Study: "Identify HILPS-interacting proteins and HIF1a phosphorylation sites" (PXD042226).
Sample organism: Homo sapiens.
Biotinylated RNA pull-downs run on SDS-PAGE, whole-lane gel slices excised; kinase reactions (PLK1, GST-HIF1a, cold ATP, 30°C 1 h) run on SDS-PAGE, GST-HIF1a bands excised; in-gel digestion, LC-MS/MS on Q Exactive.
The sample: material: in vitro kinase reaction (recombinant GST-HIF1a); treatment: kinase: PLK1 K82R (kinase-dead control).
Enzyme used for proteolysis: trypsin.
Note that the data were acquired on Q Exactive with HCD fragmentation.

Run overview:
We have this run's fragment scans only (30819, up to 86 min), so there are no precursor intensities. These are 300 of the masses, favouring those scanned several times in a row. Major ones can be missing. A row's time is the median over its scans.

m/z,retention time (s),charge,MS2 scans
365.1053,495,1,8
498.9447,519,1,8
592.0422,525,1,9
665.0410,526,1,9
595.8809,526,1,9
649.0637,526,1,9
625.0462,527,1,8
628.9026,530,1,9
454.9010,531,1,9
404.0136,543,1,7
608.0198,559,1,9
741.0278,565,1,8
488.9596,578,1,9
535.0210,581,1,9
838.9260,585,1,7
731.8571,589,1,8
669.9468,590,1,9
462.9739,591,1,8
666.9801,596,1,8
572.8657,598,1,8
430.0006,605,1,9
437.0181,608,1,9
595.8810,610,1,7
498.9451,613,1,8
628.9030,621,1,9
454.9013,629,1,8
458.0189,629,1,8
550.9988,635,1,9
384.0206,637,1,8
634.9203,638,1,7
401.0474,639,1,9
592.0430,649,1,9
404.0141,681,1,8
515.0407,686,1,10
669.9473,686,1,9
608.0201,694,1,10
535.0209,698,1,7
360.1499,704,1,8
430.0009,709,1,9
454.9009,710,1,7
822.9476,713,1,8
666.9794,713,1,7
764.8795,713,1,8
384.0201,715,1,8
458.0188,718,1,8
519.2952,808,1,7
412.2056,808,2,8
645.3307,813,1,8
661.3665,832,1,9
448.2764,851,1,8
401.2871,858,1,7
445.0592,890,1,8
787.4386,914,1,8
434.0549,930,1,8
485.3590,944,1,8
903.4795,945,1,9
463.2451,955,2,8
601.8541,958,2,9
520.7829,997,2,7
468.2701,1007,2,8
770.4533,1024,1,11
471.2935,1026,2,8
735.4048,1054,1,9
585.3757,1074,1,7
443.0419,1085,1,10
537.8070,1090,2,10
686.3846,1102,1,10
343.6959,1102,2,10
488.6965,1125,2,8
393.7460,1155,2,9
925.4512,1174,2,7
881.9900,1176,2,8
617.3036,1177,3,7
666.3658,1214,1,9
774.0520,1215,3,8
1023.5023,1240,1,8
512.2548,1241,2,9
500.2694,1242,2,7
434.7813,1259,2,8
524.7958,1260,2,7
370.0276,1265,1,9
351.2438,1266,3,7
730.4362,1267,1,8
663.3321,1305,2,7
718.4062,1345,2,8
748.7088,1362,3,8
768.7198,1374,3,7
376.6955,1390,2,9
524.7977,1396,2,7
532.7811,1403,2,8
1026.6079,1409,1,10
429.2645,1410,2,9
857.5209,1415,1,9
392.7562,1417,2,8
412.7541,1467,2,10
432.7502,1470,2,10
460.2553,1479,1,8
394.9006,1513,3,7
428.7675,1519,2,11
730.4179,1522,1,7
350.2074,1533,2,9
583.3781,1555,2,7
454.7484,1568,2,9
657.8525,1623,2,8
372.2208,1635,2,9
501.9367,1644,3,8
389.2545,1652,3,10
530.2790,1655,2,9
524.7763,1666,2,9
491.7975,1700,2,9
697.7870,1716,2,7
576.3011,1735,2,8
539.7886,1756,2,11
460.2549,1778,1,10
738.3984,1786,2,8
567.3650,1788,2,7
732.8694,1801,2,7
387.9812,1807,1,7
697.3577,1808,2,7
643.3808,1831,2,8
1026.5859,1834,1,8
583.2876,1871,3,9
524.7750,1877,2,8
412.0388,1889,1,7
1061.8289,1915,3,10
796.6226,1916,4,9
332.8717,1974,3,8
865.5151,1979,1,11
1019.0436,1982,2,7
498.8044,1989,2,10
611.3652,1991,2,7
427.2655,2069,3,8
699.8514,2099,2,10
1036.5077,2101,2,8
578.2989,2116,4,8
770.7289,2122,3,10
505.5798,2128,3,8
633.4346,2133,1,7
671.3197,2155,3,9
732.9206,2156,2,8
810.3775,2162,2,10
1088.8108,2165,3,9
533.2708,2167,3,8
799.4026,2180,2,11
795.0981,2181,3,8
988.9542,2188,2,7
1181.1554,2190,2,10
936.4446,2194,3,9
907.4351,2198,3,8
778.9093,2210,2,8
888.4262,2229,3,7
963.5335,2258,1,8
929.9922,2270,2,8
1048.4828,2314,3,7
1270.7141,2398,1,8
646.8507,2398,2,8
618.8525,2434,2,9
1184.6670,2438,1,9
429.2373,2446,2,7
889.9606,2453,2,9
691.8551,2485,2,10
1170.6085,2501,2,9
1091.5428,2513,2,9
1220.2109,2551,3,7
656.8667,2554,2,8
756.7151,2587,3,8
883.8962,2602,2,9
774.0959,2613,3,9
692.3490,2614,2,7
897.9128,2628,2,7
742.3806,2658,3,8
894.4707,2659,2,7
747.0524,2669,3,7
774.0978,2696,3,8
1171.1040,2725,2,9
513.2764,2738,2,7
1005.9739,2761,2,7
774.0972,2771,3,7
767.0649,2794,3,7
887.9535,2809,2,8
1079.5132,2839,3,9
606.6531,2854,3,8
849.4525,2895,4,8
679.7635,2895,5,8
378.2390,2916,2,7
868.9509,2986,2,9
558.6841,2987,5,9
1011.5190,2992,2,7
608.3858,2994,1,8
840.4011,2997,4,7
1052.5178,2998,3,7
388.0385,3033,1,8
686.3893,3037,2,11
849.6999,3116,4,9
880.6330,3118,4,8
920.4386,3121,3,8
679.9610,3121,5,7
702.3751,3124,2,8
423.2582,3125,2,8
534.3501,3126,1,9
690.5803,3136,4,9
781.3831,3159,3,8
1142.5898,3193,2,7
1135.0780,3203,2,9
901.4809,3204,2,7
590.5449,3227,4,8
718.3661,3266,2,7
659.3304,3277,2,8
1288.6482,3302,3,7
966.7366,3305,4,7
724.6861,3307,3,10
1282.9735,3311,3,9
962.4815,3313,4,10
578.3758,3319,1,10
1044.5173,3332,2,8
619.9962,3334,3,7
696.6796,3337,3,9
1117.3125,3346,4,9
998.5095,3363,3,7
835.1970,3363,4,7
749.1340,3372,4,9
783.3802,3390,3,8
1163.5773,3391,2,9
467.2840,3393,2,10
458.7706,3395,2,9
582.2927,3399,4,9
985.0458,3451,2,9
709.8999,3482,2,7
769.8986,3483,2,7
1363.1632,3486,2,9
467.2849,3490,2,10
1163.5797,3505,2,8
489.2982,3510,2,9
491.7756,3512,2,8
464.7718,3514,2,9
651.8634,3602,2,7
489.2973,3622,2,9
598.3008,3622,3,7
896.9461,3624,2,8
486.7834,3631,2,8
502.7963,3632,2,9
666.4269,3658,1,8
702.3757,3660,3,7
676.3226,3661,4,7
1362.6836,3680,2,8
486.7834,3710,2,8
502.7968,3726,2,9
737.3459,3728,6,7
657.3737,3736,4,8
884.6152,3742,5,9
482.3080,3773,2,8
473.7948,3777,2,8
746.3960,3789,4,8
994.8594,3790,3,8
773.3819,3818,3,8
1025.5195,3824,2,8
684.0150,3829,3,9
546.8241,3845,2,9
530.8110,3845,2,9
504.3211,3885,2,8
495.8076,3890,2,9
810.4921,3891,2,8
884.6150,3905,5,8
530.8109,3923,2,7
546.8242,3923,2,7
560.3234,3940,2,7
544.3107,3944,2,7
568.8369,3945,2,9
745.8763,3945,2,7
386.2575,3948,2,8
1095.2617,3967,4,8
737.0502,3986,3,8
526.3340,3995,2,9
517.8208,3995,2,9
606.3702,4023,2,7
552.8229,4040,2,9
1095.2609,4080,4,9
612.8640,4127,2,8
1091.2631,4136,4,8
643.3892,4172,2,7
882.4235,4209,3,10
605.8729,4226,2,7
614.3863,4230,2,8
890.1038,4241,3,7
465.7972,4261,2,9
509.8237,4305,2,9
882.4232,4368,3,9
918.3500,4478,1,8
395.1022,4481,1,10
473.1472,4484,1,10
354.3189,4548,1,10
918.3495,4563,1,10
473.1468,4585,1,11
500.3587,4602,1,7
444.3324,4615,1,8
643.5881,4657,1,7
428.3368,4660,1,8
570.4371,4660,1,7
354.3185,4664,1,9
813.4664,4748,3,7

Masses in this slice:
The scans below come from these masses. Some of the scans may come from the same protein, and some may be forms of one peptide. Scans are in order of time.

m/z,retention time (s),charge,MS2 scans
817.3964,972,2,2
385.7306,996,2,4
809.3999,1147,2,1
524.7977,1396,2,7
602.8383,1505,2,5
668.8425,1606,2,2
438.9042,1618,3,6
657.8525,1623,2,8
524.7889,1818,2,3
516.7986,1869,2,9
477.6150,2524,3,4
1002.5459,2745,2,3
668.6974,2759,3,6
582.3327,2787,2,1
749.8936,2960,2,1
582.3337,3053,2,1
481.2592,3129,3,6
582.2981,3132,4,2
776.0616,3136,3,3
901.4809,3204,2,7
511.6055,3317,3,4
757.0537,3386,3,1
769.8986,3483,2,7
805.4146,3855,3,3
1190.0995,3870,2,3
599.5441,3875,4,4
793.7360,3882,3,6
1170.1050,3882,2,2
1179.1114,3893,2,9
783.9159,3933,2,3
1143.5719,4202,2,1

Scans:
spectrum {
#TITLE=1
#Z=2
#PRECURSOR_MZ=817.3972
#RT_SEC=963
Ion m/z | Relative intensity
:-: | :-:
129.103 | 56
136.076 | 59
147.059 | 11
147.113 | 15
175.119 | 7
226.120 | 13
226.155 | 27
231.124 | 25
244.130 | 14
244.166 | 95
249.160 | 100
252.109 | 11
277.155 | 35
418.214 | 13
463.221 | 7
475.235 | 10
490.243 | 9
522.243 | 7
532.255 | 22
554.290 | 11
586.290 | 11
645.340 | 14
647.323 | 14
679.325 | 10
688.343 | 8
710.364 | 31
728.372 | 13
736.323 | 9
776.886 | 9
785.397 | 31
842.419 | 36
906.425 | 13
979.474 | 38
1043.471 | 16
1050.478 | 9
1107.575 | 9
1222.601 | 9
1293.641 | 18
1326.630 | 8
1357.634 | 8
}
Peak identities: y(1)-H2O+ (129.10); immonium Y (136.08); y(1)+ (147.11); y(2)-H2O+ (226.16); DK internal (244.13); y(2)+ (244.17); a(2)+ (249.16); HN internal (252.11); b(2)+ (277.16); y(3)+ (418.21); b(4)+ (463.22); y(4)+ (475.24); y(9)-CH4SO++ (490.24); y(9)++ (522.24); y(5)+ (532.26); y(10)-CH4SO++ (554.29); y(10)++ (586.29); y(6)+ (645.34); y(12)-CH4SO++ (647.32); y(12)++ (679.33); b(6)-H2O+ (710.36); b(6)+ (728.37); precursor-CH4SO++ (785.40); b(7)+ (842.42); y(8)+ (906.43); y(9)-CH4SO+ (979.47); y(9)+ (1043.47); y(10)-CH4SO+ (1107.58); y(11)-CH4SO+ (1222.60); y(12)-CH4SO+ (1293.64); b(12)-CH4SO+ (1326.63); y(12)+ (1357.63)
Interpretation: YIADKHNM[+15.9949]LGGC[+71.0371]PK
Reliability: 0.90

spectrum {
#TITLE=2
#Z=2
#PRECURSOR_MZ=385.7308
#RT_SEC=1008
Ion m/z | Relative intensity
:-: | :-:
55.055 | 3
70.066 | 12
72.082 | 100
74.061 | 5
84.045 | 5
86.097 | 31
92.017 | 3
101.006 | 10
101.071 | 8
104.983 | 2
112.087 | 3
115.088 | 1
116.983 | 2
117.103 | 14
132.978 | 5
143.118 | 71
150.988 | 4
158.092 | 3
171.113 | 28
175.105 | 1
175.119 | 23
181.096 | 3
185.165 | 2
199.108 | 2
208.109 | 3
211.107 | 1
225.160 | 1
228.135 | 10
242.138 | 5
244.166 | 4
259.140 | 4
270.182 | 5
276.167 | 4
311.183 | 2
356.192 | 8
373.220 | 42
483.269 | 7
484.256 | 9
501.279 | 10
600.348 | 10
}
Peak identities: immonium P (70.07); immonium V (72.08); immonium T (74.06); immonium Q-NH3 (84.05); immonium L/I (86.10); immonium Q (101.07); immonium R-NH3 (112.09); a(2)+ (143.12); y(1)-NH3+ (158.09); b(2)+ (171.11); y(1)+ (175.12); PT-H2O internal (181.10); PT internal (199.11); VQ internal (228.14); y(4)-H2O++ (242.14); y(2)-NH3+ (259.14); b(3)+ (270.18); y(2)+ (276.17); y(3)-NH3+ (356.19); y(3)+ (373.22); y(4)-H2O+ (483.27); y(4)-NH3+ (484.26); y(4)+ (501.28); y(5)+ (600.35)
Interpretation: GLVQPTR
Reliability: 0.99

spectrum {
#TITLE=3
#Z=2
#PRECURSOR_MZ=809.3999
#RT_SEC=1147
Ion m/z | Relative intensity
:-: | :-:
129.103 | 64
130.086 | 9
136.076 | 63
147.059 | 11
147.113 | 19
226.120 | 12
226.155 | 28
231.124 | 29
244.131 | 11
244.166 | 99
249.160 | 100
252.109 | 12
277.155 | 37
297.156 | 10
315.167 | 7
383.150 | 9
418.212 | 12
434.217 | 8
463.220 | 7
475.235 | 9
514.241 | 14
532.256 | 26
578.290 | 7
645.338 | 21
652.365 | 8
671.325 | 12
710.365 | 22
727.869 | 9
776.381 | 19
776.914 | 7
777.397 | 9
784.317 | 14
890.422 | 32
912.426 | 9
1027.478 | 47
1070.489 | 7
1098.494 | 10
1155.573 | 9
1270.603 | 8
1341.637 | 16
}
Compared with scan 1, this peptide measures about 15.99 Da lighter. Recurring here: scan 1's b(2)+, b(4)+, y(1)+, y(2)+, y(3)+, y(4)+, y(5)+ and y(6)+. Shifted by that mass, divided by the ion's charge: that scan's y(8)+ to 890.42, y(9)+ to 1027.48, y(9)++ to 514.24, y(10)++ to 578.29, y(12)+ to 1341.64.
Peak identities: y(1)-H2O+ (129.10); y(1)-NH3+ (130.09); immonium Y (136.08); y(1)+ (147.11); y(2)-H2O+ (226.16); DK internal (244.13); y(2)+ (244.17); a(2)+ (249.16); HN internal (252.11); b(2)+ (277.16); ADK internal (315.17); HNM internal (383.15); y(3)+ (418.21); b(4)+ (463.22); y(4)+ (475.24); y(9)++ (514.24); y(5)+ (532.26); y(10)++ (578.29); y(6)+ (645.34); y(12)++ (671.33); b(6)-H2O+ (710.37); y(13)++ (727.87); y(7)+ (776.38); y(8)+ (890.42); y(9)+ (1027.48); y(10)+ (1155.57); y(11)+ (1270.60); y(12)+ (1341.64)
Interpretation: YIADKHNMLGGC[+71.0371]PK
Reliability: 0.90

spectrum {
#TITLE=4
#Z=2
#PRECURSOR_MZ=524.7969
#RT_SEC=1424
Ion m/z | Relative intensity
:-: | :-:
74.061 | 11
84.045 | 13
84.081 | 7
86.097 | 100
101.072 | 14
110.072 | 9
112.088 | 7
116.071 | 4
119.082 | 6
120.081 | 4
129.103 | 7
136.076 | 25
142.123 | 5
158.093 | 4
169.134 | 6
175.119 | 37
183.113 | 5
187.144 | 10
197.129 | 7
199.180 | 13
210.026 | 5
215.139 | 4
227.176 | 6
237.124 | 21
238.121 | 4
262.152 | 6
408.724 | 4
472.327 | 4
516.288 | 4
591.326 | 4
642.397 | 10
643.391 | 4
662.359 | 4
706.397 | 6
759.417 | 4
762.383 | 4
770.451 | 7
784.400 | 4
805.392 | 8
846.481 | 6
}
Peak identities: immonium T (74.06); immonium Q-NH3 (84.05); immonium L/I (86.10); immonium Q (101.07); immonium R-NH3 (112.09); y(1)-NH3+ (158.09); y(1)+ (175.12); a(2)+ (187.14); b(2)-H2O+ (197.13); II-CO internal (199.18); b(2)+ (215.14); II internal (227.18); y(7)-H2O++ (408.72); y(4)+ (472.33); precursor-NH3++ (516.29); y(6)-CH4SO+ (642.40); y(6)+ (706.40); y(7)-CH4SO+ (770.45)
Interpretation: LTQSM[+15.9949]AIIR
Reliability: 0.98

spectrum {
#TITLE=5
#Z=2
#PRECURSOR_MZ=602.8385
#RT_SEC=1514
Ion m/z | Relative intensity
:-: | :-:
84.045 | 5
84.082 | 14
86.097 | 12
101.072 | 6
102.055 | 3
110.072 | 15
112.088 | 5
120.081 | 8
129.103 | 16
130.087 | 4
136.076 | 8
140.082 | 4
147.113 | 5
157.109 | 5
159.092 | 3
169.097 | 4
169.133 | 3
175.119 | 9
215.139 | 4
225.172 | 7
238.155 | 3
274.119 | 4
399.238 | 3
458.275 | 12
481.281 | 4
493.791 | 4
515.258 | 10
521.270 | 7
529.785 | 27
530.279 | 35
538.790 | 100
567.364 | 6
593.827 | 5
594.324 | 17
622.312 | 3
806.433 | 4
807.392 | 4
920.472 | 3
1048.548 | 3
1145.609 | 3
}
Peak identities: immonium E-H2O (84.05); immonium K-NH3 (84.08); immonium L/I (86.10); immonium Q (101.07); immonium E (102.06); immonium R-NH3 (112.09); y(1)-H2O+ (129.10); y(1)-NH3+ (130.09); y(1)+ (147.11); b(3)+ (399.24); b(9)-NH3++ (521.27); b(9)++ (529.79); precursor-H2O++ (593.83); precursor-NH3++ (594.32); y(5)+ (622.31); y(7)+ (806.43); y(9)+ (1048.55)
Interpretation: RIEAIPQIDK + a sodium ion in place of a proton (+21.982 Da) (site open)
Reliability: 0.40

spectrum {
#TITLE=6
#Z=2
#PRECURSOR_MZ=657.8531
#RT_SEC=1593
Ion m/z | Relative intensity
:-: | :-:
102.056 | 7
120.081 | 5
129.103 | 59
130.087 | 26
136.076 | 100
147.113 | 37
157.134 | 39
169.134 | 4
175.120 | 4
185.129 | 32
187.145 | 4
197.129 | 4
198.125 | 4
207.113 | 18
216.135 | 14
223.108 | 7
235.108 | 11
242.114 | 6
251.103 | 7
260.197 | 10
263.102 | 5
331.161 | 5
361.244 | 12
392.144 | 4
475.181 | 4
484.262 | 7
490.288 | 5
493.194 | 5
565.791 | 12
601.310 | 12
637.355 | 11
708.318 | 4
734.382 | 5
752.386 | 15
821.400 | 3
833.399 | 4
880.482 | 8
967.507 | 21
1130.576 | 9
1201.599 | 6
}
Peak identities: immonium E (102.06); immonium F (120.08); y(1)-H2O+ (129.10); y(1)-NH3+ (130.09); immonium Y (136.08); y(1)+ (147.11); a(2)+ (157.13); b(2)+ (185.13); SK-H2O internal (198.13); AY-CO internal (207.11); SK internal (216.14); YS-CO internal (223.11); AY internal (235.11); YS internal (251.10); y(2)+ (260.20); DF internal (263.10); b(6)-NH3++ (331.16); y(3)+ (361.24); DFE internal (392.14); y(8)++ (484.26); y(4)+ (490.29); DFET internal (493.19); y(9)++ (565.79); y(10)++ (601.31); y(5)+ (637.36); y(6)-H2O+ (734.38); y(6)+ (752.39); y(7)+ (880.48); y(8)+ (967.51); y(9)+ (1130.58); y(10)+ (1201.60)
Interpretation: IAYSKDFETLK
Reliability: 0.99

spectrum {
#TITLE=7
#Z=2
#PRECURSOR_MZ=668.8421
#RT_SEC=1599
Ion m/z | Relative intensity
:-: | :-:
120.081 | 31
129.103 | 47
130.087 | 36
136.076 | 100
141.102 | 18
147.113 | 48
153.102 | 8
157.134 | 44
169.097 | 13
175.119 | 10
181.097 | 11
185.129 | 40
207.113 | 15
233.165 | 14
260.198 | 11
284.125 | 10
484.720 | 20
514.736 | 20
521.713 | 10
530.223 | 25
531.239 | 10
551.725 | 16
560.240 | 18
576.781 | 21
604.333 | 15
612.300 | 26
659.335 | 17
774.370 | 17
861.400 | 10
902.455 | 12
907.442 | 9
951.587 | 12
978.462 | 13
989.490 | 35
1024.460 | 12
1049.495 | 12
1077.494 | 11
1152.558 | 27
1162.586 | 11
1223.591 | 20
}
Against scan 6, the neutral mass is about 21.98 Da heavier. Shared peaks include scan 6's b(2)+, y(1)+ and y(2)+. Shifted by that mass: that scan's y(5)+ to 659.34, y(6)+ to 774.37, y(7)+ to 902.46, y(8)+ to 989.49, y(9)+ to 1152.56.
Peak identities: immonium F (120.08); y(1)-H2O+ (129.10); y(1)-NH3+ (130.09); immonium Y (136.08); y(1)+ (147.11); a(2)+ (157.13); b(2)+ (185.13); y(2)+ (260.20); y(9)++ (576.78); y(10)++ (612.30); y(5)+ (659.34); y(6)+ (774.37); y(7)+ (902.46); y(8)+ (989.49); a(9)+ (1049.50); b(9)+ (1077.49); y(9)+ (1152.56); y(10)+ (1223.59)
Interpretation: IAYSKDFETLK and a sodium ion in place of a proton (+21.982 Da), position not fixed by the fragments
Reliability: 0.90

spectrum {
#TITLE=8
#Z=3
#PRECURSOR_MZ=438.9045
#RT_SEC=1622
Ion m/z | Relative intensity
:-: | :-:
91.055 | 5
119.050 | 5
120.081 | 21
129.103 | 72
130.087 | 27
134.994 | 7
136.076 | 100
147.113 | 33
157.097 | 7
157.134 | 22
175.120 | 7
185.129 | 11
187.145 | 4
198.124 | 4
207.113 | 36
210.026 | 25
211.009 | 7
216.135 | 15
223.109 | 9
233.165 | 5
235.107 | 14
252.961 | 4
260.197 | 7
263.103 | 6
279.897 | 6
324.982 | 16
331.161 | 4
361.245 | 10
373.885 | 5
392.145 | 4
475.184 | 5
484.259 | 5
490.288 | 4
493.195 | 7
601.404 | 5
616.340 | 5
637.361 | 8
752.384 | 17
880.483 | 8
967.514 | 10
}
The same neutral mass as scan 6, at another charge and at about the same time. The peaks in common include that scan's y(2)+, y(3)+, y(4)+, y(5)+, y(6)+, y(7)+, y(8)+ and y(8)++.
Peak identities: immonium F (120.08); y(1)-H2O+ (129.10); y(1)-NH3+ (130.09); immonium Y (136.08); y(1)+ (147.11); a(2)+ (157.13); b(2)+ (185.13); SK-H2O internal (198.12); AY-CO internal (207.11); SK internal (216.14); AY internal (235.11); y(2)+ (260.20); DF internal (263.10); b(6)-NH3++ (331.16); y(3)+ (361.25); DFE internal (392.15); y(8)++ (484.26); y(4)+ (490.29); DFET internal (493.20); y(5)+ (637.36); y(6)+ (752.38); y(7)+ (880.48); y(8)+ (967.51)
Interpretation: IAYSKDFETLK
Reliability: 0.99

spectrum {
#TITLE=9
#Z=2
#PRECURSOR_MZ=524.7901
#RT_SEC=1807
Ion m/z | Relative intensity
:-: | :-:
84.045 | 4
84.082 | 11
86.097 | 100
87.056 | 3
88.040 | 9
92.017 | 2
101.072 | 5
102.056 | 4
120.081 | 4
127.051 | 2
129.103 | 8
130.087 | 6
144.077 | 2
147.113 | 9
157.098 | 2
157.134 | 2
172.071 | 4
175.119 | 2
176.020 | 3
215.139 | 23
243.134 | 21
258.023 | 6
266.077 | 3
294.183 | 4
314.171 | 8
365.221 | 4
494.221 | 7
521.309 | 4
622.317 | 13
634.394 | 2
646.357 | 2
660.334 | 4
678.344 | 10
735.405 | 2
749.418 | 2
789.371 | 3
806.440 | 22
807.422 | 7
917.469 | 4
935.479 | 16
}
Peak identities: immonium E-H2O (84.05); immonium K-NH3 (84.08); immonium L/I (86.10); immonium Q (101.07); immonium E (102.06); y(1)-H2O+ (129.10); y(1)-NH3+ (130.09); y(1)+ (147.11); a(2)+ (215.14); b(2)+ (243.13); b(3)+ (314.17); y(5)+ (622.32); y(6)+ (735.41); y(7)+ (806.44); y(8)-H2O+ (917.47); y(8)+ (935.48)
Interpretation: IEAIPQIDK with a sodium ion in place of a proton (+21.982 Da) (unlocalised)
Reliability: 0.90

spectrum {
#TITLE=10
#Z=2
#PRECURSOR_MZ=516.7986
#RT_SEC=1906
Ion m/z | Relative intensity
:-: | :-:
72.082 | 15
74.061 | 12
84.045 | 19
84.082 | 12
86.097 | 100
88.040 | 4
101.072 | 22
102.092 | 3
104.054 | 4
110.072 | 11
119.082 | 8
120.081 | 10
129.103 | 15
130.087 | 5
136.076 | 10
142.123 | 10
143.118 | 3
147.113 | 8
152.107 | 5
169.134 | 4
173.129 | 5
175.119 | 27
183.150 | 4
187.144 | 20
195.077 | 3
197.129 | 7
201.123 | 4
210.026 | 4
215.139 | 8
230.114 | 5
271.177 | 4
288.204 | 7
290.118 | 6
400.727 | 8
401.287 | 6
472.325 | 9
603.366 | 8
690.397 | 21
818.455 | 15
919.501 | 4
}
Against scan 4, the neutral mass is about 16.00 Da lighter. Shared peaks include that scan's b(2)+, y(1)+ and y(4)+. Shifted by that mass: that scan's y(6)+ to 690.40.
Peak identities: immonium T (74.06); immonium Q-NH3 (84.05); immonium L/I (86.10); immonium Q (101.07); immonium M (104.05); y(1)+ (175.12); a(2)+ (187.14); b(2)-H2O+ (197.13); b(2)+ (215.14); TQ internal (230.11); y(2)-NH3+ (271.18); y(2)+ (288.20); SMA internal (290.12); y(7)-H2O++ (400.73); y(3)+ (401.29); y(4)+ (472.33); y(5)+ (603.37); y(6)+ (690.40); y(7)+ (818.46); y(8)+ (919.50)
Interpretation: LTQSMAIIR
Reliability: 0.99

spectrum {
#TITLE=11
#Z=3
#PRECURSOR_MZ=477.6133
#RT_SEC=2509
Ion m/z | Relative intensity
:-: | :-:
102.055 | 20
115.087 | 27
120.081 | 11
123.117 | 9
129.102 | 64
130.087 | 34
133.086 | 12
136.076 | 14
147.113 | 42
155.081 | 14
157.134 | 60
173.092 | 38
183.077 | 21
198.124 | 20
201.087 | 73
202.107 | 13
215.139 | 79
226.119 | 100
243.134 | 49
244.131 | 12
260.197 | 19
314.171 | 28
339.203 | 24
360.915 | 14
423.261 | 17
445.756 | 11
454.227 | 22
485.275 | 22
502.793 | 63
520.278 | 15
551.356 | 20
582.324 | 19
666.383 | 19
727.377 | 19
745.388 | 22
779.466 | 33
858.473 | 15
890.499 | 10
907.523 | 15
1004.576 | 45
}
Against scan 9, this peptide measures about 382.25 Da heavier. Recurring here: scan 9's b(2)+, b(3)+ and y(1)+. Moved by the same mass: that scan's y(5)+ to 1004.58 (y(8)+ here).
Peak identities: immonium E (102.06); y(1)-H2O+ (129.10); y(1)-NH3+ (130.09); immonium Y (136.08); y(1)+ (147.11); EA-CO internal (173.09); EA-H2O internal (183.08); PQ-CO internal (198.12); EA internal (201.09); a(2)+ (215.14); PQ internal (226.12); b(2)+ (243.13); DK internal (244.13); y(2)+ (260.20); b(3)+ (314.17); IPQ internal (339.20); y(3)+ (423.26); y(7)-NH3++ (445.76); PQID internal (454.23); QIDK internal (485.28); y(8)++ (502.79); IDKY internal (520.28); y(4)+ (551.36); PQIDK internal (582.32); y(5)+ (666.38); PQIDKY internal (745.39); y(6)+ (779.47); y(7)-NH3+ (890.50); y(7)+ (907.52); y(8)+ (1004.58)
Interpretation: IEAIPQIDKYLK
Reliability: 0.99

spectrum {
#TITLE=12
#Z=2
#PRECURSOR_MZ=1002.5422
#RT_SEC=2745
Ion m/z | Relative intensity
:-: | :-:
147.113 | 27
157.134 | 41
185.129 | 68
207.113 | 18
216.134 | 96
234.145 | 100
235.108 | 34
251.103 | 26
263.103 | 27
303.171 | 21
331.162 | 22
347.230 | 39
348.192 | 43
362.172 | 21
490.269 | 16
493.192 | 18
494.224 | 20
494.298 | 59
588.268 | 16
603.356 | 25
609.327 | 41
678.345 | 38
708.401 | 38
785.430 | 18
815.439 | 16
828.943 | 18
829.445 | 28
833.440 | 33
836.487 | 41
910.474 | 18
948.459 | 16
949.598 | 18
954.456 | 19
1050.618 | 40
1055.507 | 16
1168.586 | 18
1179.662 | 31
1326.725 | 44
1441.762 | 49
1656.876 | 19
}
Compared with scan 8, the neutral mass is about 689.38 Da heavier. The peaks in common include that scan's b(2)+ and y(1)+. Moved by the same mass: scan 8's y(3)+ to 1050.62 (y(9)+ here), y(4)+ to 1179.66 (y(10)+ here), y(5)+ to 1326.73 (y(11)+ here), y(6)+ to 1441.76 (y(12)+ here), y(8)+ to 1656.88 (y(14)+ here).
Peak identities: y(1)+ (147.11); a(2)+ (157.13); b(2)+ (185.13); AY-CO internal (207.11); y(2)-H2O+ (216.13); y(2)+ (234.15); AY internal (235.11); YS internal (251.10); DF internal (263.10); SKD internal (331.16); y(3)+ (347.23); b(3)+ (348.19); VDF internal (362.17); KVDF internal (490.27); DFET internal (493.19); YSKD internal (494.22); y(4)+ (494.30); y(5)+ (609.33); b(6)+ (678.35); y(6)+ (708.40); y(13)++ (785.43); y(14)++ (828.94); y(14)++ isotope (829.45); y(7)+ (836.49); y(15)++ (910.47); b(8)+ (954.46); y(9)+ (1050.62); b(9)+ (1055.51); b(10)+ (1168.59); y(10)+ (1179.66); y(11)+ (1326.73); y(12)+ (1441.76); y(14)+ (1656.88)
Interpretation: IAYSKDFETLKVDFLSK
Reliability: 0.99

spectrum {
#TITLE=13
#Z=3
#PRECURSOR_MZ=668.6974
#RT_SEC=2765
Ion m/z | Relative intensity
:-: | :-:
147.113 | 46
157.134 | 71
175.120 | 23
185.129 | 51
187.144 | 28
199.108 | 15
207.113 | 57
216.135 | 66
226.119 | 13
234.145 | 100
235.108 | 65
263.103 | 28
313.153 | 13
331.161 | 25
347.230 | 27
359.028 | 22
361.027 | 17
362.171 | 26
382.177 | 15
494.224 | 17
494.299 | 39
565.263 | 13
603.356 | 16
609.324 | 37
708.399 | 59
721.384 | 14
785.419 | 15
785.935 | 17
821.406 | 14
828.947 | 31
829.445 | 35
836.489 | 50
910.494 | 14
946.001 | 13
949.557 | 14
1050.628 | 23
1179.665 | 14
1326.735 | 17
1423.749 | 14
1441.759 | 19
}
Same neutral mass as scan 12, in a different charge state and at about the same time. The peaks in common include that scan's y(5)+, y(6)+, y(7)+, y(9)+, y(10)+, y(11)+, y(12)+ and y(14)++.
Peak identities: y(1)+ (147.11); a(2)+ (157.13); b(2)+ (185.13); AY-CO internal (207.11); y(2)-H2O+ (216.14); y(2)+ (234.15); AY internal (235.11); DF internal (263.10); b(6)-NH3++ (331.16); y(3)+ (347.23); VDF internal (362.17); YSKD internal (494.22); y(4)+ (494.30); y(5)+ (609.32); y(6)+ (708.40); y(12)++ (721.38); y(14)++ (828.95); y(14)++ isotope (829.45); y(7)+ (836.49); y(16)++ (946.00); y(9)+ (1050.63); y(10)+ (1179.67); y(11)+ (1326.74); y(12)-H2O+ (1423.75); y(12)+ (1441.76)
Interpretation: IAYSKDFETLKVDFLSK
Reliability: 0.99

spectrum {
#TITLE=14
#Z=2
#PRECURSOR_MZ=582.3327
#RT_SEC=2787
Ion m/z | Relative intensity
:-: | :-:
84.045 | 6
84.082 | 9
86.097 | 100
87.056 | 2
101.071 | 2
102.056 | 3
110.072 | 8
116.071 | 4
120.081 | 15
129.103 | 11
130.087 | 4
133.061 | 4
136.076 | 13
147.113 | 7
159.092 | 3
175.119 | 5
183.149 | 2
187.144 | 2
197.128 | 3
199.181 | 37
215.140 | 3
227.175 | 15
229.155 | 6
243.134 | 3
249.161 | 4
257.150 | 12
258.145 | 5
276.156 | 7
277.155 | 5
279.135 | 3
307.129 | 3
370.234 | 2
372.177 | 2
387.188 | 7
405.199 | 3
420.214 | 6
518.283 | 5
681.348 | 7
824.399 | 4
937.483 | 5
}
Peak identities: immonium E-H2O (84.05); immonium K-NH3 (84.08); immonium L/I (86.10); immonium E (102.06); y(1)-H2O+ (129.10); y(1)-NH3+ (130.09); immonium Y (136.08); y(1)+ (147.11); a(2)+ (199.18); LE-CO internal (215.14); b(2)+ (227.18); LE[+14.0157]-CO internal (229.16); LE internal (243.13); YL-CO internal (249.16); LE[+14.0157] internal (257.15); y(2)-H2O+ (258.15); y(2)+ (276.16); YL internal (277.16); E[+14.0157]Y-CO internal (279.14); E[+14.0157]Y internal (307.13); LLE[+14.0157] internal (370.23); LEE internal (372.18); y(3)-H2O+ (387.19); y(3)+ (405.20); LE[+14.0157]Y internal (420.21); y(4)+ (518.28); y(5)+ (681.35); y(6)+ (824.40); y(7)+ (937.48)
Interpretation: LLLE[+14.0157]YLEEK
Reliability: 0.90

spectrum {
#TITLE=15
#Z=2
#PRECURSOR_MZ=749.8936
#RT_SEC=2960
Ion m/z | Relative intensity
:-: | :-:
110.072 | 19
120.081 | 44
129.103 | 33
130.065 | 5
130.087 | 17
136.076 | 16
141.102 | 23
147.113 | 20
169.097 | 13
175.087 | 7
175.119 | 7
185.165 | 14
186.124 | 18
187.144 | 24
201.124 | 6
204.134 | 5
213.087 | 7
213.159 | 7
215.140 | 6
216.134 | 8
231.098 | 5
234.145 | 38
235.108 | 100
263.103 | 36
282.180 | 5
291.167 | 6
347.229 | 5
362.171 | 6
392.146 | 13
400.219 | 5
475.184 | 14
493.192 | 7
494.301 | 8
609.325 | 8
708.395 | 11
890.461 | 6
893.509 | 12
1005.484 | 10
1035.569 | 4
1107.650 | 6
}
Against scan 12, this peptide measures about 505.30 Da lighter. The peaks in common include that scan's y(1)+, y(2)+, y(3)+, y(4)+, y(5)+ and y(6)+.
Peak identities: immonium F (120.08); y(1)-H2O+ (129.10); y(1)-NH3+ (130.09); y(1)+ (147.11); TL-CO internal (187.14); LS internal (201.12); ET-H2O internal (213.09); TL internal (215.14); y(2)-H2O+ (216.13); ET internal (231.10); y(2)+ (234.15); a(2)+ (235.11); b(2)+ (263.10); y(3)+ (347.23); VDF internal (362.17); b(3)+ (392.15); K[+57.0215]VD internal (400.22); b(4)-H2O+ (475.18); b(4)+ (493.19); y(4)+ (494.30); y(5)+ (609.33); y(6)+ (708.40); b(7)+ (890.46); y(7)+ (893.51); b(8)+ (1005.48); y(9)+ (1107.65)
Interpretation: DFETLK[+57.0215]VDFLSK
Reliability: 0.75

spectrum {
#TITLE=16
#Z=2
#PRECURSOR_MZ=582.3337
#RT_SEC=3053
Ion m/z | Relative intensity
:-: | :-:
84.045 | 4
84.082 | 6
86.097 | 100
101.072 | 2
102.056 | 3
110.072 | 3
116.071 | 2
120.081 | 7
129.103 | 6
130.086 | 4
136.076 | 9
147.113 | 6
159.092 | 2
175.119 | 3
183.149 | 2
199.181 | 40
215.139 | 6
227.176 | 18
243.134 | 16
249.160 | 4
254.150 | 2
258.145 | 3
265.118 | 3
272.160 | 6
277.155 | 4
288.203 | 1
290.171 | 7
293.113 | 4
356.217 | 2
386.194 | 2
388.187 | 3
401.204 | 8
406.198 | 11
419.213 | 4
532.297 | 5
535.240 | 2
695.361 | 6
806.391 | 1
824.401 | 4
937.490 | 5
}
Same precursor as scan 14, but 4 min later. A modification may sit on another residue here, which would move the fragments between the two sites. The peaks in common include that scan's b(2)+, y(1)+, y(6)+ and y(7)+.
Peak identities: immonium E-H2O (84.05); immonium K-NH3 (84.08); immonium L/I (86.10); immonium E (102.06); y(1)-H2O+ (129.10); y(1)-NH3+ (130.09); immonium Y (136.08); y(1)+ (147.11); a(2)+ (199.18); LE-CO internal (215.14); b(2)+ (227.18); LE internal (243.13); YL-CO internal (249.16); EY-CO internal (265.12); y(2)-H2O+ (272.16); YL internal (277.16); y(2)+ (290.17); EY internal (293.11); LLE internal (356.22); LEE[+14.0157] internal (386.19); LEY-H2O internal (388.19); y(3)-H2O+ (401.20); LEY internal (406.20); y(3)+ (419.21); y(4)+ (532.30); EYLE internal (535.24); y(5)+ (695.36); y(6)-H2O+ (806.39); y(6)+ (824.40); y(7)+ (937.49)
Interpretation: LLLEYLEE[+14.0157]K
Reliability: 0.90

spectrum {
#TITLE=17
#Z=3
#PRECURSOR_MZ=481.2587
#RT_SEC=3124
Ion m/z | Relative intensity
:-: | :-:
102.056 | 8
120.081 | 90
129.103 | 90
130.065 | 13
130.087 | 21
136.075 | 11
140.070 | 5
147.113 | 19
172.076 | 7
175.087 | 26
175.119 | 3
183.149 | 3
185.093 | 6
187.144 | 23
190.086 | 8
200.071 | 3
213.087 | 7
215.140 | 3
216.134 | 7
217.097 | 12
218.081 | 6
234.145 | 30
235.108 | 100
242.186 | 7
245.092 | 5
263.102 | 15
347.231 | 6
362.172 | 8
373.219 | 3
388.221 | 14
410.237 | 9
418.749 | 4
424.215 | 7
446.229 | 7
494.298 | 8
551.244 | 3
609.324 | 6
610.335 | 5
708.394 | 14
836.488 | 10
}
Compared with scan 12, the neutral mass is about 562.32 Da lighter. The peaks in common include that scan's y(1)+, y(2)+, y(3)+, y(4)+, y(5)+, y(6)+ and y(7)+.
Peak identities: immonium E (102.06); immonium F (120.08); y(1)-H2O+ (129.10); y(1)-NH3+ (130.09); y(1)+ (147.11); TL-CO internal (187.14); TL internal (215.14); y(2)-H2O+ (216.13); y(2)+ (234.15); a(2)+ (235.11); LK internal (242.19); b(2)-H2O+ (245.09); b(2)+ (263.10); y(3)+ (347.23); VDF internal (362.17); y(7)-NH3++ (410.24); y(7)++ (418.75); y(4)+ (494.30); y(5)+ (609.32); y(6)+ (708.39); y(7)+ (836.49)
Interpretation: DFETLKVDFLSK
Reliability: 0.99

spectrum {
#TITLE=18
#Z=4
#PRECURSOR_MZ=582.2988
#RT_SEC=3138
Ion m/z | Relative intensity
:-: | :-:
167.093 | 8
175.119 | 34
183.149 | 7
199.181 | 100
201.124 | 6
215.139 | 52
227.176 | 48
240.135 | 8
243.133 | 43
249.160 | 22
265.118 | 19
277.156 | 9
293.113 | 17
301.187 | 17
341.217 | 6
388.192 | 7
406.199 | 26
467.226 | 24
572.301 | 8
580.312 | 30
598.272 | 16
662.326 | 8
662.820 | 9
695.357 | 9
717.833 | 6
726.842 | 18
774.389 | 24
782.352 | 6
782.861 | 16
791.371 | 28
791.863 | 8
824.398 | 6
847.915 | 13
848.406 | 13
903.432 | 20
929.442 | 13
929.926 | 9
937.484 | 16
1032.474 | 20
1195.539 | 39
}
Peak identities: y(1)+ (175.12); a(2)+ (199.18); LE-CO internal (215.14); b(2)+ (227.18); LE internal (243.13); YL-CO internal (249.16); EY-CO internal (265.12); YL internal (277.16); EY internal (293.11); LEY internal (406.20); y(3)+ (467.23); y(4)+ (580.31); y(8)++ (598.27); y(9)++ (662.33); y(10)-H2O++ (717.83); y(10)++ (726.84); y(5)+ (774.39); y(11)-H2O++ (782.35); y(11)++ (791.37); y(12)++ (847.92); y(6)+ (903.43); y(13)++ (929.44); y(7)+ (1032.47); y(8)+ (1195.54)
Interpretation: LLLEYLEEKYEEH[+57.0215]LYER
Reliability: 0.90

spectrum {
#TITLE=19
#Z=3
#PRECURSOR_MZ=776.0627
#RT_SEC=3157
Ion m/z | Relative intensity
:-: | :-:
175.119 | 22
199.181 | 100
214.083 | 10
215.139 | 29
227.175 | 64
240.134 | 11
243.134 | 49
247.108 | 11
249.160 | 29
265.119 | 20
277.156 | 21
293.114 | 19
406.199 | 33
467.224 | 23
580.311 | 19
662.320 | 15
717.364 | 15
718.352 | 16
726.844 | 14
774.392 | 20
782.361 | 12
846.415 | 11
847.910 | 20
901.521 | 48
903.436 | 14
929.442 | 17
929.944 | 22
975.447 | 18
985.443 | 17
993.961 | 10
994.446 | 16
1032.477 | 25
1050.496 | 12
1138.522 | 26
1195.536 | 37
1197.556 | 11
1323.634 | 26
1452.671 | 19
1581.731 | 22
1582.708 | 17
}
Peak identities: y(1)+ (175.12); a(2)+ (199.18); LE-CO internal (215.14); b(2)+ (227.18); LE internal (243.13); YL-CO internal (249.16); EY-CO internal (265.12); YL internal (277.16); EY internal (293.11); LEY internal (406.20); y(3)+ (467.22); y(4)+ (580.31); y(9)++ (662.32); y(10)++ (726.84); y(5)+ (774.39); y(11)-H2O++ (782.36); y(12)++ (847.91); y(6)+ (903.44); y(13)++ (929.44); y(13)++ isotope (929.94); y(14)-NH3++ (985.44); y(14)++ (993.96); y(7)+ (1032.48); y(15)++ (1050.50); y(8)+ (1195.54); y(9)+ (1323.63); y(10)+ (1452.67); y(11)+ (1581.73)
Interpretation: LLLEYLEEKYEEH[+57.0215]LYER
Reliability: 0.45
Runners-up: LLLEYLEEKYEE[+57.0215]HLYER [0.15]; LLLEYLEEKYE[+57.0215]EHLYER [0.10]
The fragments leave the site open.

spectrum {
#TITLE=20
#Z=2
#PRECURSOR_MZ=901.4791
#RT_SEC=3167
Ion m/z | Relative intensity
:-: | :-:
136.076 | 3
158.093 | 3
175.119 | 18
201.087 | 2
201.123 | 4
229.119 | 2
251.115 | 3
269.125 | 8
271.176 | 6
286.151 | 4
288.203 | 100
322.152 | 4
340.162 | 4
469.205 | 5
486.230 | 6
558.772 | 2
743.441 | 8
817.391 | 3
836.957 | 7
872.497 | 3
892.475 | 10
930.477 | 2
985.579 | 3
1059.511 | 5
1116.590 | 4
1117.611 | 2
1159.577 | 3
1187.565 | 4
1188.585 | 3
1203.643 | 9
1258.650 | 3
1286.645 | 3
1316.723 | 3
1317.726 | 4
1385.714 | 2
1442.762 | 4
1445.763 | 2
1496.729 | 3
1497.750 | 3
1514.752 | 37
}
Peak identities: y(1)-NH3+ (158.09); y(1)+ (175.12); AE internal (201.09); IS internal (201.12); LD internal (229.12); b(2)-NH3+ (269.13); y(2)-NH3+ (271.18); b(2)+ (286.15); y(2)+ (288.20); b(3)-NH3+ (340.16); b(4)-NH3+ (469.21); b(4)+ (486.23); b(10)++ (558.77); y(7)+ (743.44); b(7)+ (817.39); y(15)++ (836.96); precursor-H2O++ (892.48); b(8)+ (930.48); y(9)+ (985.58); b(9)+ (1059.51); a(11)+ (1159.58); b(11)+ (1187.57); y(11)+ (1203.64); a(12)+ (1258.65); b(12)+ (1286.65); y(12)+ (1316.72); y(12)+ isotope (1317.73); y(13)+ (1445.76); b(14)-H2O+ (1496.73); b(14)+ (1514.75)
Interpretation: ERAEISMLEGAVLDIR
Reliability: 0.99

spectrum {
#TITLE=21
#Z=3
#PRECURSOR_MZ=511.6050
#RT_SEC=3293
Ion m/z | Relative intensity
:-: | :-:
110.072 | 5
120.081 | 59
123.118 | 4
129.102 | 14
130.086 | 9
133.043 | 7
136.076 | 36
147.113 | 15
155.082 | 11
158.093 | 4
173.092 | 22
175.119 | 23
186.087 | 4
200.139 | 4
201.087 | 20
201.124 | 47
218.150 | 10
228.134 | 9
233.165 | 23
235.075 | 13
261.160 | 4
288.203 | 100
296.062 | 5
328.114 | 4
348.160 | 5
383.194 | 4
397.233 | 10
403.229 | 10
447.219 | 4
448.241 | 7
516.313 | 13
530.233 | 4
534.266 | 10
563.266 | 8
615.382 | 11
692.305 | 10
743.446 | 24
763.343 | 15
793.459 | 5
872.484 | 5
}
Relative to scan 20, the neutral mass is about 269.15 Da lighter. Recurring here: that scan's y(1)+, y(2)+ and y(7)+.
Peak identities: y(1)-NH3+ (158.09); a(2)+ (173.09); y(1)+ (175.12); b(2)+ (201.09); IS internal (201.12); GAV internal (228.13); SM[+15.9949] internal (235.08); y(2)+ (288.20); ISM[+15.9949] internal (348.16); b(4)-H2O+ (383.19); y(3)+ (403.23); y(4)+ (516.31); b(5)-H2O+ (530.23); y(5)+ (615.38); y(7)+ (743.45); y(8)+ (872.48)
Interpretation: AEISM[+15.9949]LEGAVLDIR
Reliability: 0.99

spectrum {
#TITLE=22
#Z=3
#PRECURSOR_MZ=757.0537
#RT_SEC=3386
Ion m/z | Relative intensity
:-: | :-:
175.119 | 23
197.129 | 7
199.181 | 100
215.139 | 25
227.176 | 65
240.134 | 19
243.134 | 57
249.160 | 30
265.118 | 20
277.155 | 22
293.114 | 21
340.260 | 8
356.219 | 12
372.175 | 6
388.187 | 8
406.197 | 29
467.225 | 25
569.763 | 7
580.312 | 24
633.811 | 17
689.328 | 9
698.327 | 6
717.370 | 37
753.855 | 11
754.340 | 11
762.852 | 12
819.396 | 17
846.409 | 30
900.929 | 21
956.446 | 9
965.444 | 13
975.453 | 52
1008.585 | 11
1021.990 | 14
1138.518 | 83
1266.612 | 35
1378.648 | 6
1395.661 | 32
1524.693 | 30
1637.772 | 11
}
Compared with scan 18, the neutral mass is about 57.03 Da lighter. The peaks in common include that scan's b(2)+, y(1)+, y(3)+ and y(4)+. Moved by the same mass, divided by the ion's charge: that scan's y(5)+ to 717.37, y(6)+ to 846.41, y(7)+ to 975.45, y(8)+ to 1138.52, y(8)++ to 569.76.
Peak identities: y(1)+ (175.12); a(2)+ (199.18); LE-CO internal (215.14); b(2)+ (227.18); LE internal (243.13); YL-CO internal (249.16); EY-CO internal (265.12); YL internal (277.16); EY internal (293.11); b(3)+ (340.26); LLE internal (356.22); LEE internal (372.18); LEY-H2O internal (388.19); LEY internal (406.20); y(3)+ (467.23); y(8)++ (569.76); y(4)+ (580.31); y(9)++ (633.81); y(10)-H2O++ (689.33); y(10)++ (698.33); y(5)+ (717.37); y(11)-H2O++ (753.86); y(11)-NH3++ (754.34); y(11)++ (762.85); y(12)++ (819.40); y(6)+ (846.41); y(13)++ (900.93); y(14)-H2O++ (956.45); y(14)++ (965.44); y(7)+ (975.45); y(15)++ (1021.99); y(8)+ (1138.52); y(9)+ (1266.61); y(10)+ (1395.66); y(11)+ (1524.69); y(12)+ (1637.77)
Interpretation: LLLEYLEEKYEEHLYER
Reliability: 0.99

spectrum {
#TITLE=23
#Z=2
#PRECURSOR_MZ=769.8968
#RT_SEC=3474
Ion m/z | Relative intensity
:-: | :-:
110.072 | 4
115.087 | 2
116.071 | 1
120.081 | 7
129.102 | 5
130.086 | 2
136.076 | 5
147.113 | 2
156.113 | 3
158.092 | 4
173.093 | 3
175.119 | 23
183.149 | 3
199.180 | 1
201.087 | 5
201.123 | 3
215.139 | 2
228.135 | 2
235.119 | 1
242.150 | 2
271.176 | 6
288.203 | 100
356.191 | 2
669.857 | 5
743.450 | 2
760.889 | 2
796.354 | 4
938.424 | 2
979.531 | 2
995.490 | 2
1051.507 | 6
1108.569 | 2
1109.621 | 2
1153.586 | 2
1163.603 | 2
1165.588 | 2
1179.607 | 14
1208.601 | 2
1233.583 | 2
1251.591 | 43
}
Peak identities: none
Interpretation: unknown

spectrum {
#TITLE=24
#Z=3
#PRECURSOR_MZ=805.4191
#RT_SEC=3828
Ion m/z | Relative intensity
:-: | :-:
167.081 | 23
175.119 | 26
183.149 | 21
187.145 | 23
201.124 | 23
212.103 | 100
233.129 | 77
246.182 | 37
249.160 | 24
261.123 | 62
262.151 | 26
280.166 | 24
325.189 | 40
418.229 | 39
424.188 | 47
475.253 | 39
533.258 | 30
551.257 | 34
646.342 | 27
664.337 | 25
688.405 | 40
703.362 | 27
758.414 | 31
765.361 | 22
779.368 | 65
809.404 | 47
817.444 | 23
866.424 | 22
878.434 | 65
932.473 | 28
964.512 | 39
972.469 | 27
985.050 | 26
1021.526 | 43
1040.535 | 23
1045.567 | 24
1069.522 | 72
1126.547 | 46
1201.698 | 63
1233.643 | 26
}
Peak identities: none
Interpretation: unknown

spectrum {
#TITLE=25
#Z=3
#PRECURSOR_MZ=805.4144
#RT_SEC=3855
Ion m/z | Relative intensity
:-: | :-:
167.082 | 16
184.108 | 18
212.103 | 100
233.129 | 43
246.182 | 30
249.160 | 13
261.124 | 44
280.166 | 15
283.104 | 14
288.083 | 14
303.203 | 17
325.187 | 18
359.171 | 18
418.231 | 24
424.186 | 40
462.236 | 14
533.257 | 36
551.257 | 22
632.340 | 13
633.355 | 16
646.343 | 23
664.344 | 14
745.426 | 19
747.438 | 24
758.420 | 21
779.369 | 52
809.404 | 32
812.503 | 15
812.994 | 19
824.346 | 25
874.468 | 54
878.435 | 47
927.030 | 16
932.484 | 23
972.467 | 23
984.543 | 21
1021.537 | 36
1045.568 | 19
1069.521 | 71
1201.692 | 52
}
Peak identities: y(2)+ (246.18); DGD internal (288.08); PNL internal (325.19); FPN internal (359.17); y(4)+ (418.23); PYY internal (424.19); b(3)+ (462.24); y(5)+ (533.26); b(5)+ (632.34); y(6)+ (646.34); b(6)+ (745.43); y(7)+ (809.40); b(7)+ (874.47); b(15)-H2O++ (932.48); y(8)+ (972.47); b(8)+ (1021.54); y(9)+ (1069.52)
Interpretation: [+57.0215]-KFELGLEFPNLPYYIDGDVK
Reliability: 0.45
Runners-up: K[+57.0215]FELGLEFPNLPYYIDGDVK [0.15]; KFE[+57.0215]LGLEFPNLPYYIDGDVK [0.10]
The fragments leave the site open.

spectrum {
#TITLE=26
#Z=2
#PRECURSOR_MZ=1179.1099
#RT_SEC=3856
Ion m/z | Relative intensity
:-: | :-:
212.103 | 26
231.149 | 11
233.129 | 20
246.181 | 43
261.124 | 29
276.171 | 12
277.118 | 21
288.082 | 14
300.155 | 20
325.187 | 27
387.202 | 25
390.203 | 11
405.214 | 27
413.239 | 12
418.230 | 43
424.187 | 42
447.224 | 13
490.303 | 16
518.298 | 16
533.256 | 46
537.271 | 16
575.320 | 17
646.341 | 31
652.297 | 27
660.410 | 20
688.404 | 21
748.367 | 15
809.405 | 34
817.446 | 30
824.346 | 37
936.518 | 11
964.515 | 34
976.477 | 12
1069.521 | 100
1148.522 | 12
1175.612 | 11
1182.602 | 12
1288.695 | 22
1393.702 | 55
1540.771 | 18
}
Peak identities: PN internal (212.10); PY-CO internal (233.13); y(2)+ (246.18); PY internal (261.12); b(2)+ (276.17); FE internal (277.12); DGD internal (288.08); ELG internal (300.16); PNL internal (325.19); b(3)-H2O+ (387.20); FEL internal (390.20); b(3)+ (405.21); ELGL internal (413.24); y(4)+ (418.23); PYY internal (424.19); FELG internal (447.22); a(4)+ (490.30); b(4)+ (518.30); y(5)+ (533.26); LPYY internal (537.27); b(5)+ (575.32); y(6)+ (646.34); PYYID internal (652.30); a(6)+ (660.41); b(6)+ (688.40); PNLPYY internal (748.37); y(7)+ (809.41); b(7)+ (817.45); a(8)+ (936.52); b(8)+ (964.52); y(9)+ (1069.52); b(10)+ (1175.61); y(10)+ (1182.60); b(11)+ (1288.70); y(12)+ (1393.70); y(13)+ (1540.77)
Interpretation: KFELGLEFPNLPYYIDGDVK
Reliability: 0.99

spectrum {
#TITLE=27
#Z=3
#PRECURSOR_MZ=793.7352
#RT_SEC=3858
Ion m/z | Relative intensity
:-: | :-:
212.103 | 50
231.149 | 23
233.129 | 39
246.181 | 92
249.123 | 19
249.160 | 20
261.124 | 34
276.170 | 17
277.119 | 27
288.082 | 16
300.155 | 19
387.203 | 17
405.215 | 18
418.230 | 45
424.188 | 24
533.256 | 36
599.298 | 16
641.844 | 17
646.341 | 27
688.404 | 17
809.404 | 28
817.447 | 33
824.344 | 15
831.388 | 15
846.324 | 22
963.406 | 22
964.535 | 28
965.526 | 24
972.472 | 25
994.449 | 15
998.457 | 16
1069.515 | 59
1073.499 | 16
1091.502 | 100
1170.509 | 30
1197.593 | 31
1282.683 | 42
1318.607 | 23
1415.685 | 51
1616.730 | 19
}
Peak identities: none
Interpretation: unidentified

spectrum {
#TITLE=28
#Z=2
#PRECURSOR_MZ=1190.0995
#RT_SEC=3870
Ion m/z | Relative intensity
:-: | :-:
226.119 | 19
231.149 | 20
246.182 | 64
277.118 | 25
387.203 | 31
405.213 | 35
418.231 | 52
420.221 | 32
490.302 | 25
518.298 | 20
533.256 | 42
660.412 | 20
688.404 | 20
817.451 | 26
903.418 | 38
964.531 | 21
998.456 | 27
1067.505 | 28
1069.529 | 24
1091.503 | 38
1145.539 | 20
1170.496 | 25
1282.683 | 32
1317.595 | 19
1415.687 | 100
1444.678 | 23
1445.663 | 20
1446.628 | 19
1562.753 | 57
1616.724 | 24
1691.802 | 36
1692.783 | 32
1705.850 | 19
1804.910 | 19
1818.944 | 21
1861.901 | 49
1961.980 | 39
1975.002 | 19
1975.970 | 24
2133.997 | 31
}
Peak identities: none
Interpretation: no confident match

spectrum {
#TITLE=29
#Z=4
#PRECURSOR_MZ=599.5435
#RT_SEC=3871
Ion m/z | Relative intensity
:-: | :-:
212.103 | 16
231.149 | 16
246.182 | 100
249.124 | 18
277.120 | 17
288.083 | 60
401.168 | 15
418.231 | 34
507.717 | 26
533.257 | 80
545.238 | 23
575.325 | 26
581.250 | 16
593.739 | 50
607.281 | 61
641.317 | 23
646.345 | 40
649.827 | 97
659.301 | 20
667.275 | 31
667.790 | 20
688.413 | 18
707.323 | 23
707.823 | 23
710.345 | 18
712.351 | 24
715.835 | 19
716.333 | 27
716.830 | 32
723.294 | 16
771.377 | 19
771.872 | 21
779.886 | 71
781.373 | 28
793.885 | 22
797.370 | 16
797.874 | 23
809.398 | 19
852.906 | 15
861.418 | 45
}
Peak identities: none
Interpretation: no reliable match

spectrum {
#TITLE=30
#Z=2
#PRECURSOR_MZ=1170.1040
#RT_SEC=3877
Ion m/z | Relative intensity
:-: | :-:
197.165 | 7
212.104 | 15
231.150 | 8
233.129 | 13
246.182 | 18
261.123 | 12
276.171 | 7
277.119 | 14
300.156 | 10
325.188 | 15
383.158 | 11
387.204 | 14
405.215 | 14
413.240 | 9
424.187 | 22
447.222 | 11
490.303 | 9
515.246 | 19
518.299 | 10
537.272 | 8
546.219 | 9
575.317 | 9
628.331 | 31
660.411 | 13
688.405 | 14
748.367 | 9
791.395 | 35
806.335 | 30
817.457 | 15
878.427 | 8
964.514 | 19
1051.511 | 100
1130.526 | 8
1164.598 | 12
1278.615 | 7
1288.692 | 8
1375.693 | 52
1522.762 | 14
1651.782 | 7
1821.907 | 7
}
Peak identities: PN internal (212.10); PY-CO internal (233.13); y(2)+ (246.18); PY internal (261.12); b(2)+ (276.17); FE internal (277.12); ELG internal (300.16); y(3)-H2O+ (325.19); IDGD[-18.0106] internal (383.16); b(3)-H2O+ (387.20); b(3)+ (405.22); ELGL internal (413.24); PYY internal (424.19); FELG internal (447.22); a(4)+ (490.30); y(5)+ (515.25); b(4)+ (518.30); LPYY internal (537.27); b(5)+ (575.32); y(6)+ (628.33); a(6)+ (660.41); b(6)+ (688.41); PNLPYY internal (748.37); y(7)+ (791.40); b(8)+ (964.51); y(9)+ (1051.51); y(10)+ (1164.60); b(11)+ (1288.69); y(12)+ (1375.69); y(13)+ (1522.76); y(16)+ (1821.91)
Interpretation: KFELGLEFPNLPYYIDGD[-18.0106]VK
Reliability: 0.45
Runners-up: KFELGLEFPNLPYYID[-18.0106]GDVK [0.40]
The fragments leave the site open.

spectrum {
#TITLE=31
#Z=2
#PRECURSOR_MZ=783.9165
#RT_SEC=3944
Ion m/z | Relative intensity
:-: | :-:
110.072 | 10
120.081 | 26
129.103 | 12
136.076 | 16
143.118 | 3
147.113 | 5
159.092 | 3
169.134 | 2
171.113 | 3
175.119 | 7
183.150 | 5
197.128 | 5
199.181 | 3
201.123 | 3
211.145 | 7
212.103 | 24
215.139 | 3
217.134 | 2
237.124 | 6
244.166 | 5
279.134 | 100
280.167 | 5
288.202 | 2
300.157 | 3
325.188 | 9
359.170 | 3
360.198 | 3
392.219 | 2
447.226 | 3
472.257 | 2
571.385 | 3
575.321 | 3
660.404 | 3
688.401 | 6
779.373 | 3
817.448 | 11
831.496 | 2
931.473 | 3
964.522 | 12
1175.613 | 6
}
Relative to scan 26, this peptide measures about 790.39 Da lighter. Recurring here: that scan's b(5)+, b(6)+, b(7)+, b(8)+ and b(10)+. Moved by the same mass: scan 26's y(9)+ to 279.13 (y(2)+ here), y(10)+ to 392.22 (y(3)+ here).
Peak identities: immonium F (120.08); immonium Y (136.08); LG-CO internal (143.12); LG internal (171.11); LP-CO internal (183.15); LP internal (211.15); PN internal (212.10); y(2)+ (279.13); ELG internal (300.16); PNL internal (325.19); FPN internal (359.17); y(3)+ (392.22); FELG internal (447.23); FPNL internal (472.26); b(5)+ (575.32); b(6)+ (688.40); b(7)+ (817.45); b(8)+ (964.52); b(10)+ (1175.61)
Interpretation: KFELGLEFPNLPY
Reliability: 0.99

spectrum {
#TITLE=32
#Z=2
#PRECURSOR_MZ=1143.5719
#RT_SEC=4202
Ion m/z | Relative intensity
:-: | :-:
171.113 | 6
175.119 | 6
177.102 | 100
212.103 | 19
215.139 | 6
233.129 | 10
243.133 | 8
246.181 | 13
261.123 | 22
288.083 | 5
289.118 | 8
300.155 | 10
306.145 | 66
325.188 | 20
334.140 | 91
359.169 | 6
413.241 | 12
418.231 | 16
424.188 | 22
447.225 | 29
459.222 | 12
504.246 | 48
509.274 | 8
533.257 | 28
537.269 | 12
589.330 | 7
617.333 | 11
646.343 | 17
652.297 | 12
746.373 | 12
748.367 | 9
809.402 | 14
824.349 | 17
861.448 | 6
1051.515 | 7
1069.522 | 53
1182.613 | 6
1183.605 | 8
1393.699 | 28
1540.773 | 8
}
Against scan 26, this peptide measures about 71.08 Da lighter. The peaks in common include scan 26's y(4)+, y(5)+, y(6)+, y(7)+, y(9)+, y(10)+, y(12)+ and y(13)+. Shifted by that mass: scan 26's b(3)+ to 334.14 (b(2)+ here), b(4)+ to 447.23 (b(3)+ here), b(5)+ to 504.25 (b(4)+ here), b(6)+ to 617.33 (b(5)+ here), b(7)+ to 746.37 (b(6)+ here).
Peak identities: LG internal (171.11); a(1)+ (177.10); PN internal (212.10); EL-CO internal (215.14); PY-CO internal (233.13); EL internal (243.13); y(2)+ (246.18); PY internal (261.12); DGD internal (288.08); ELG internal (300.16); a(2)+ (306.15); PNL internal (325.19); b(2)+ (334.14); FPN internal (359.17); ELGL internal (413.24); y(4)+ (418.23); PYY internal (424.19); b(3)+ (447.23); b(4)+ (504.25); y(5)+ (533.26); LPYY internal (537.27); b(5)+ (617.33); y(6)+ (646.34); PYYID internal (652.30); b(6)+ (746.37); PNLPYY internal (748.37); y(7)+ (809.40); y(9)-H2O+ (1051.52); y(9)+ (1069.52); y(10)+ (1182.61); y(12)+ (1393.70); y(13)+ (1540.77)
Interpretation: [+57.0215]-FELGLEFPNLPYYIDGDVK
Reliability: 0.70

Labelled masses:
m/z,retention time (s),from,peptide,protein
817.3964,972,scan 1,YIADKHNM[+15.9949]LGGC[+71.0371]PK,Glutathione S-transferase class-mu 26 kDa isozyme (P08515)
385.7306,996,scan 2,GLVQPTR,Glutathione S-transferase class-mu 26 kDa isozyme (P08515)
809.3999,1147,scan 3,YIADKHNMLGGC[+71.0371]PK,Glutathione S-transferase class-mu 26 kDa isozyme (P08515)
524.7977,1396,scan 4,LTQSM[+15.9949]AIIR,Glutathione S-transferase class-mu 26 kDa isozyme (P08515)
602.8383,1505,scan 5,"RIEAIPQIDK plus a sodium ion in place of a proton (+21.982 Da), site not determined (only a guess)","Glutathione S-transferase class-mu 26 kDa isozyme (P08515), if the peptide is right"
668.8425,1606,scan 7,IAYSKDFETLK + a sodium ion in place of a proton (+21.982 Da) (site open),Glutathione S-transferase class-mu 26 kDa isozyme (P08515)
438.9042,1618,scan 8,IAYSKDFETLK,Glutathione S-transferase class-mu 26 kDa isozyme (P08515)
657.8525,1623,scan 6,IAYSKDFETLK,Glutathione S-transferase class-mu 26 kDa isozyme (P08515)
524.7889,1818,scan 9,"IEAIPQIDK, carrying a sodium ion in place of a proton (+21.982 Da) at an undetermined site",Glutathione S-transferase class-mu 26 kDa isozyme (P08515)
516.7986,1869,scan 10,LTQSMAIIR,Glutathione S-transferase class-mu 26 kDa isozyme (P08515)
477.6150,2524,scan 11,IEAIPQIDKYLK,Glutathione S-transferase class-mu 26 kDa isozyme (P08515)
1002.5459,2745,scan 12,IAYSKDFETLKVDFLSK,Glutathione S-transferase class-mu 26 kDa isozyme (P08515)
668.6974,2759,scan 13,IAYSKDFETLKVDFLSK,Glutathione S-transferase class-mu 26 kDa isozyme (P08515)
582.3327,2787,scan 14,LLLE[+14.0157]YLEEK,Glutathione S-transferase class-mu 26 kDa isozyme (P08515)
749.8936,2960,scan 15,DFETLK[+57.0215]VDFLSK (uncertain),"Glutathione S-transferase class-mu 26 kDa isozyme (P08515), if the peptide is right"
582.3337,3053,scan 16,LLLEYLEE[+14.0157]K,Glutathione S-transferase class-mu 26 kDa isozyme (P08515)
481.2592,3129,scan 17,DFETLKVDFLSK,Glutathione S-transferase class-mu 26 kDa isozyme (P08515)
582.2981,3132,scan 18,LLLEYLEEKYEEH[+57.0215]LYER,Glutathione S-transferase class-mu 26 kDa isozyme (P08515)
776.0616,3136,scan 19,LLLEYLEEKYEEH[+57.0215]LYER (only a guess),"Glutathione S-transferase class-mu 26 kDa isozyme (P08515), if the peptide is right"
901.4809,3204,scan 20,ERAEISMLEGAVLDIR,Glutathione S-transferase class-mu 26 kDa isozyme (P08515)
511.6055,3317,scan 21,AEISM[+15.9949]LEGAVLDIR,Glutathione S-transferase class-mu 26 kDa isozyme (P08515)
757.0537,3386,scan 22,LLLEYLEEKYEEHLYER,Glutathione S-transferase class-mu 26 kDa isozyme (P08515)
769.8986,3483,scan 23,no label,-
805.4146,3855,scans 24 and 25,[+57.0215]-KFELGLEFPNLPYYIDGDVK (only a guess),"Glutathione S-transferase class-mu 26 kDa isozyme (P08515), if the peptide is right"
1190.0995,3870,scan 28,no label,-
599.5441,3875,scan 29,no label,-
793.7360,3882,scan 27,no label,-
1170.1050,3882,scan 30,KFELGLEFPNLPYYIDGD[-18.0106]VK (site uncertain),Glutathione S-transferase class-mu 26 kDa isozyme (P08515)
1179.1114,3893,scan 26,KFELGLEFPNLPYYIDGDVK,Glutathione S-transferase class-mu 26 kDa isozyme (P08515)
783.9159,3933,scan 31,KFELGLEFPNLPY,Glutathione S-transferase class-mu 26 kDa isozyme (P08515)
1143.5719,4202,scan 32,[+57.0215]-FELGLEFPNLPYYIDGDVK (uncertain),"Glutathione S-transferase class-mu 26 kDa isozyme (P08515), if the peptide is right"

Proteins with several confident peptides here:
- Scans 1, 2, 3, 4, 6, 7, 8, 9, 10, 11, 12, 13, 14, 16, 17, 18, 20, 21, 22, 26, 30 and 31: 14 peptides of Glutathione S-transferase class-mu 26 kDa isozyme (P08515, Schistosoma japonicum). These scans cover residues 12-35, 45-103, 109-125 and 183-194 of its 218 residues. Scans 5, 15, 19, 25 and 32 may belong here too.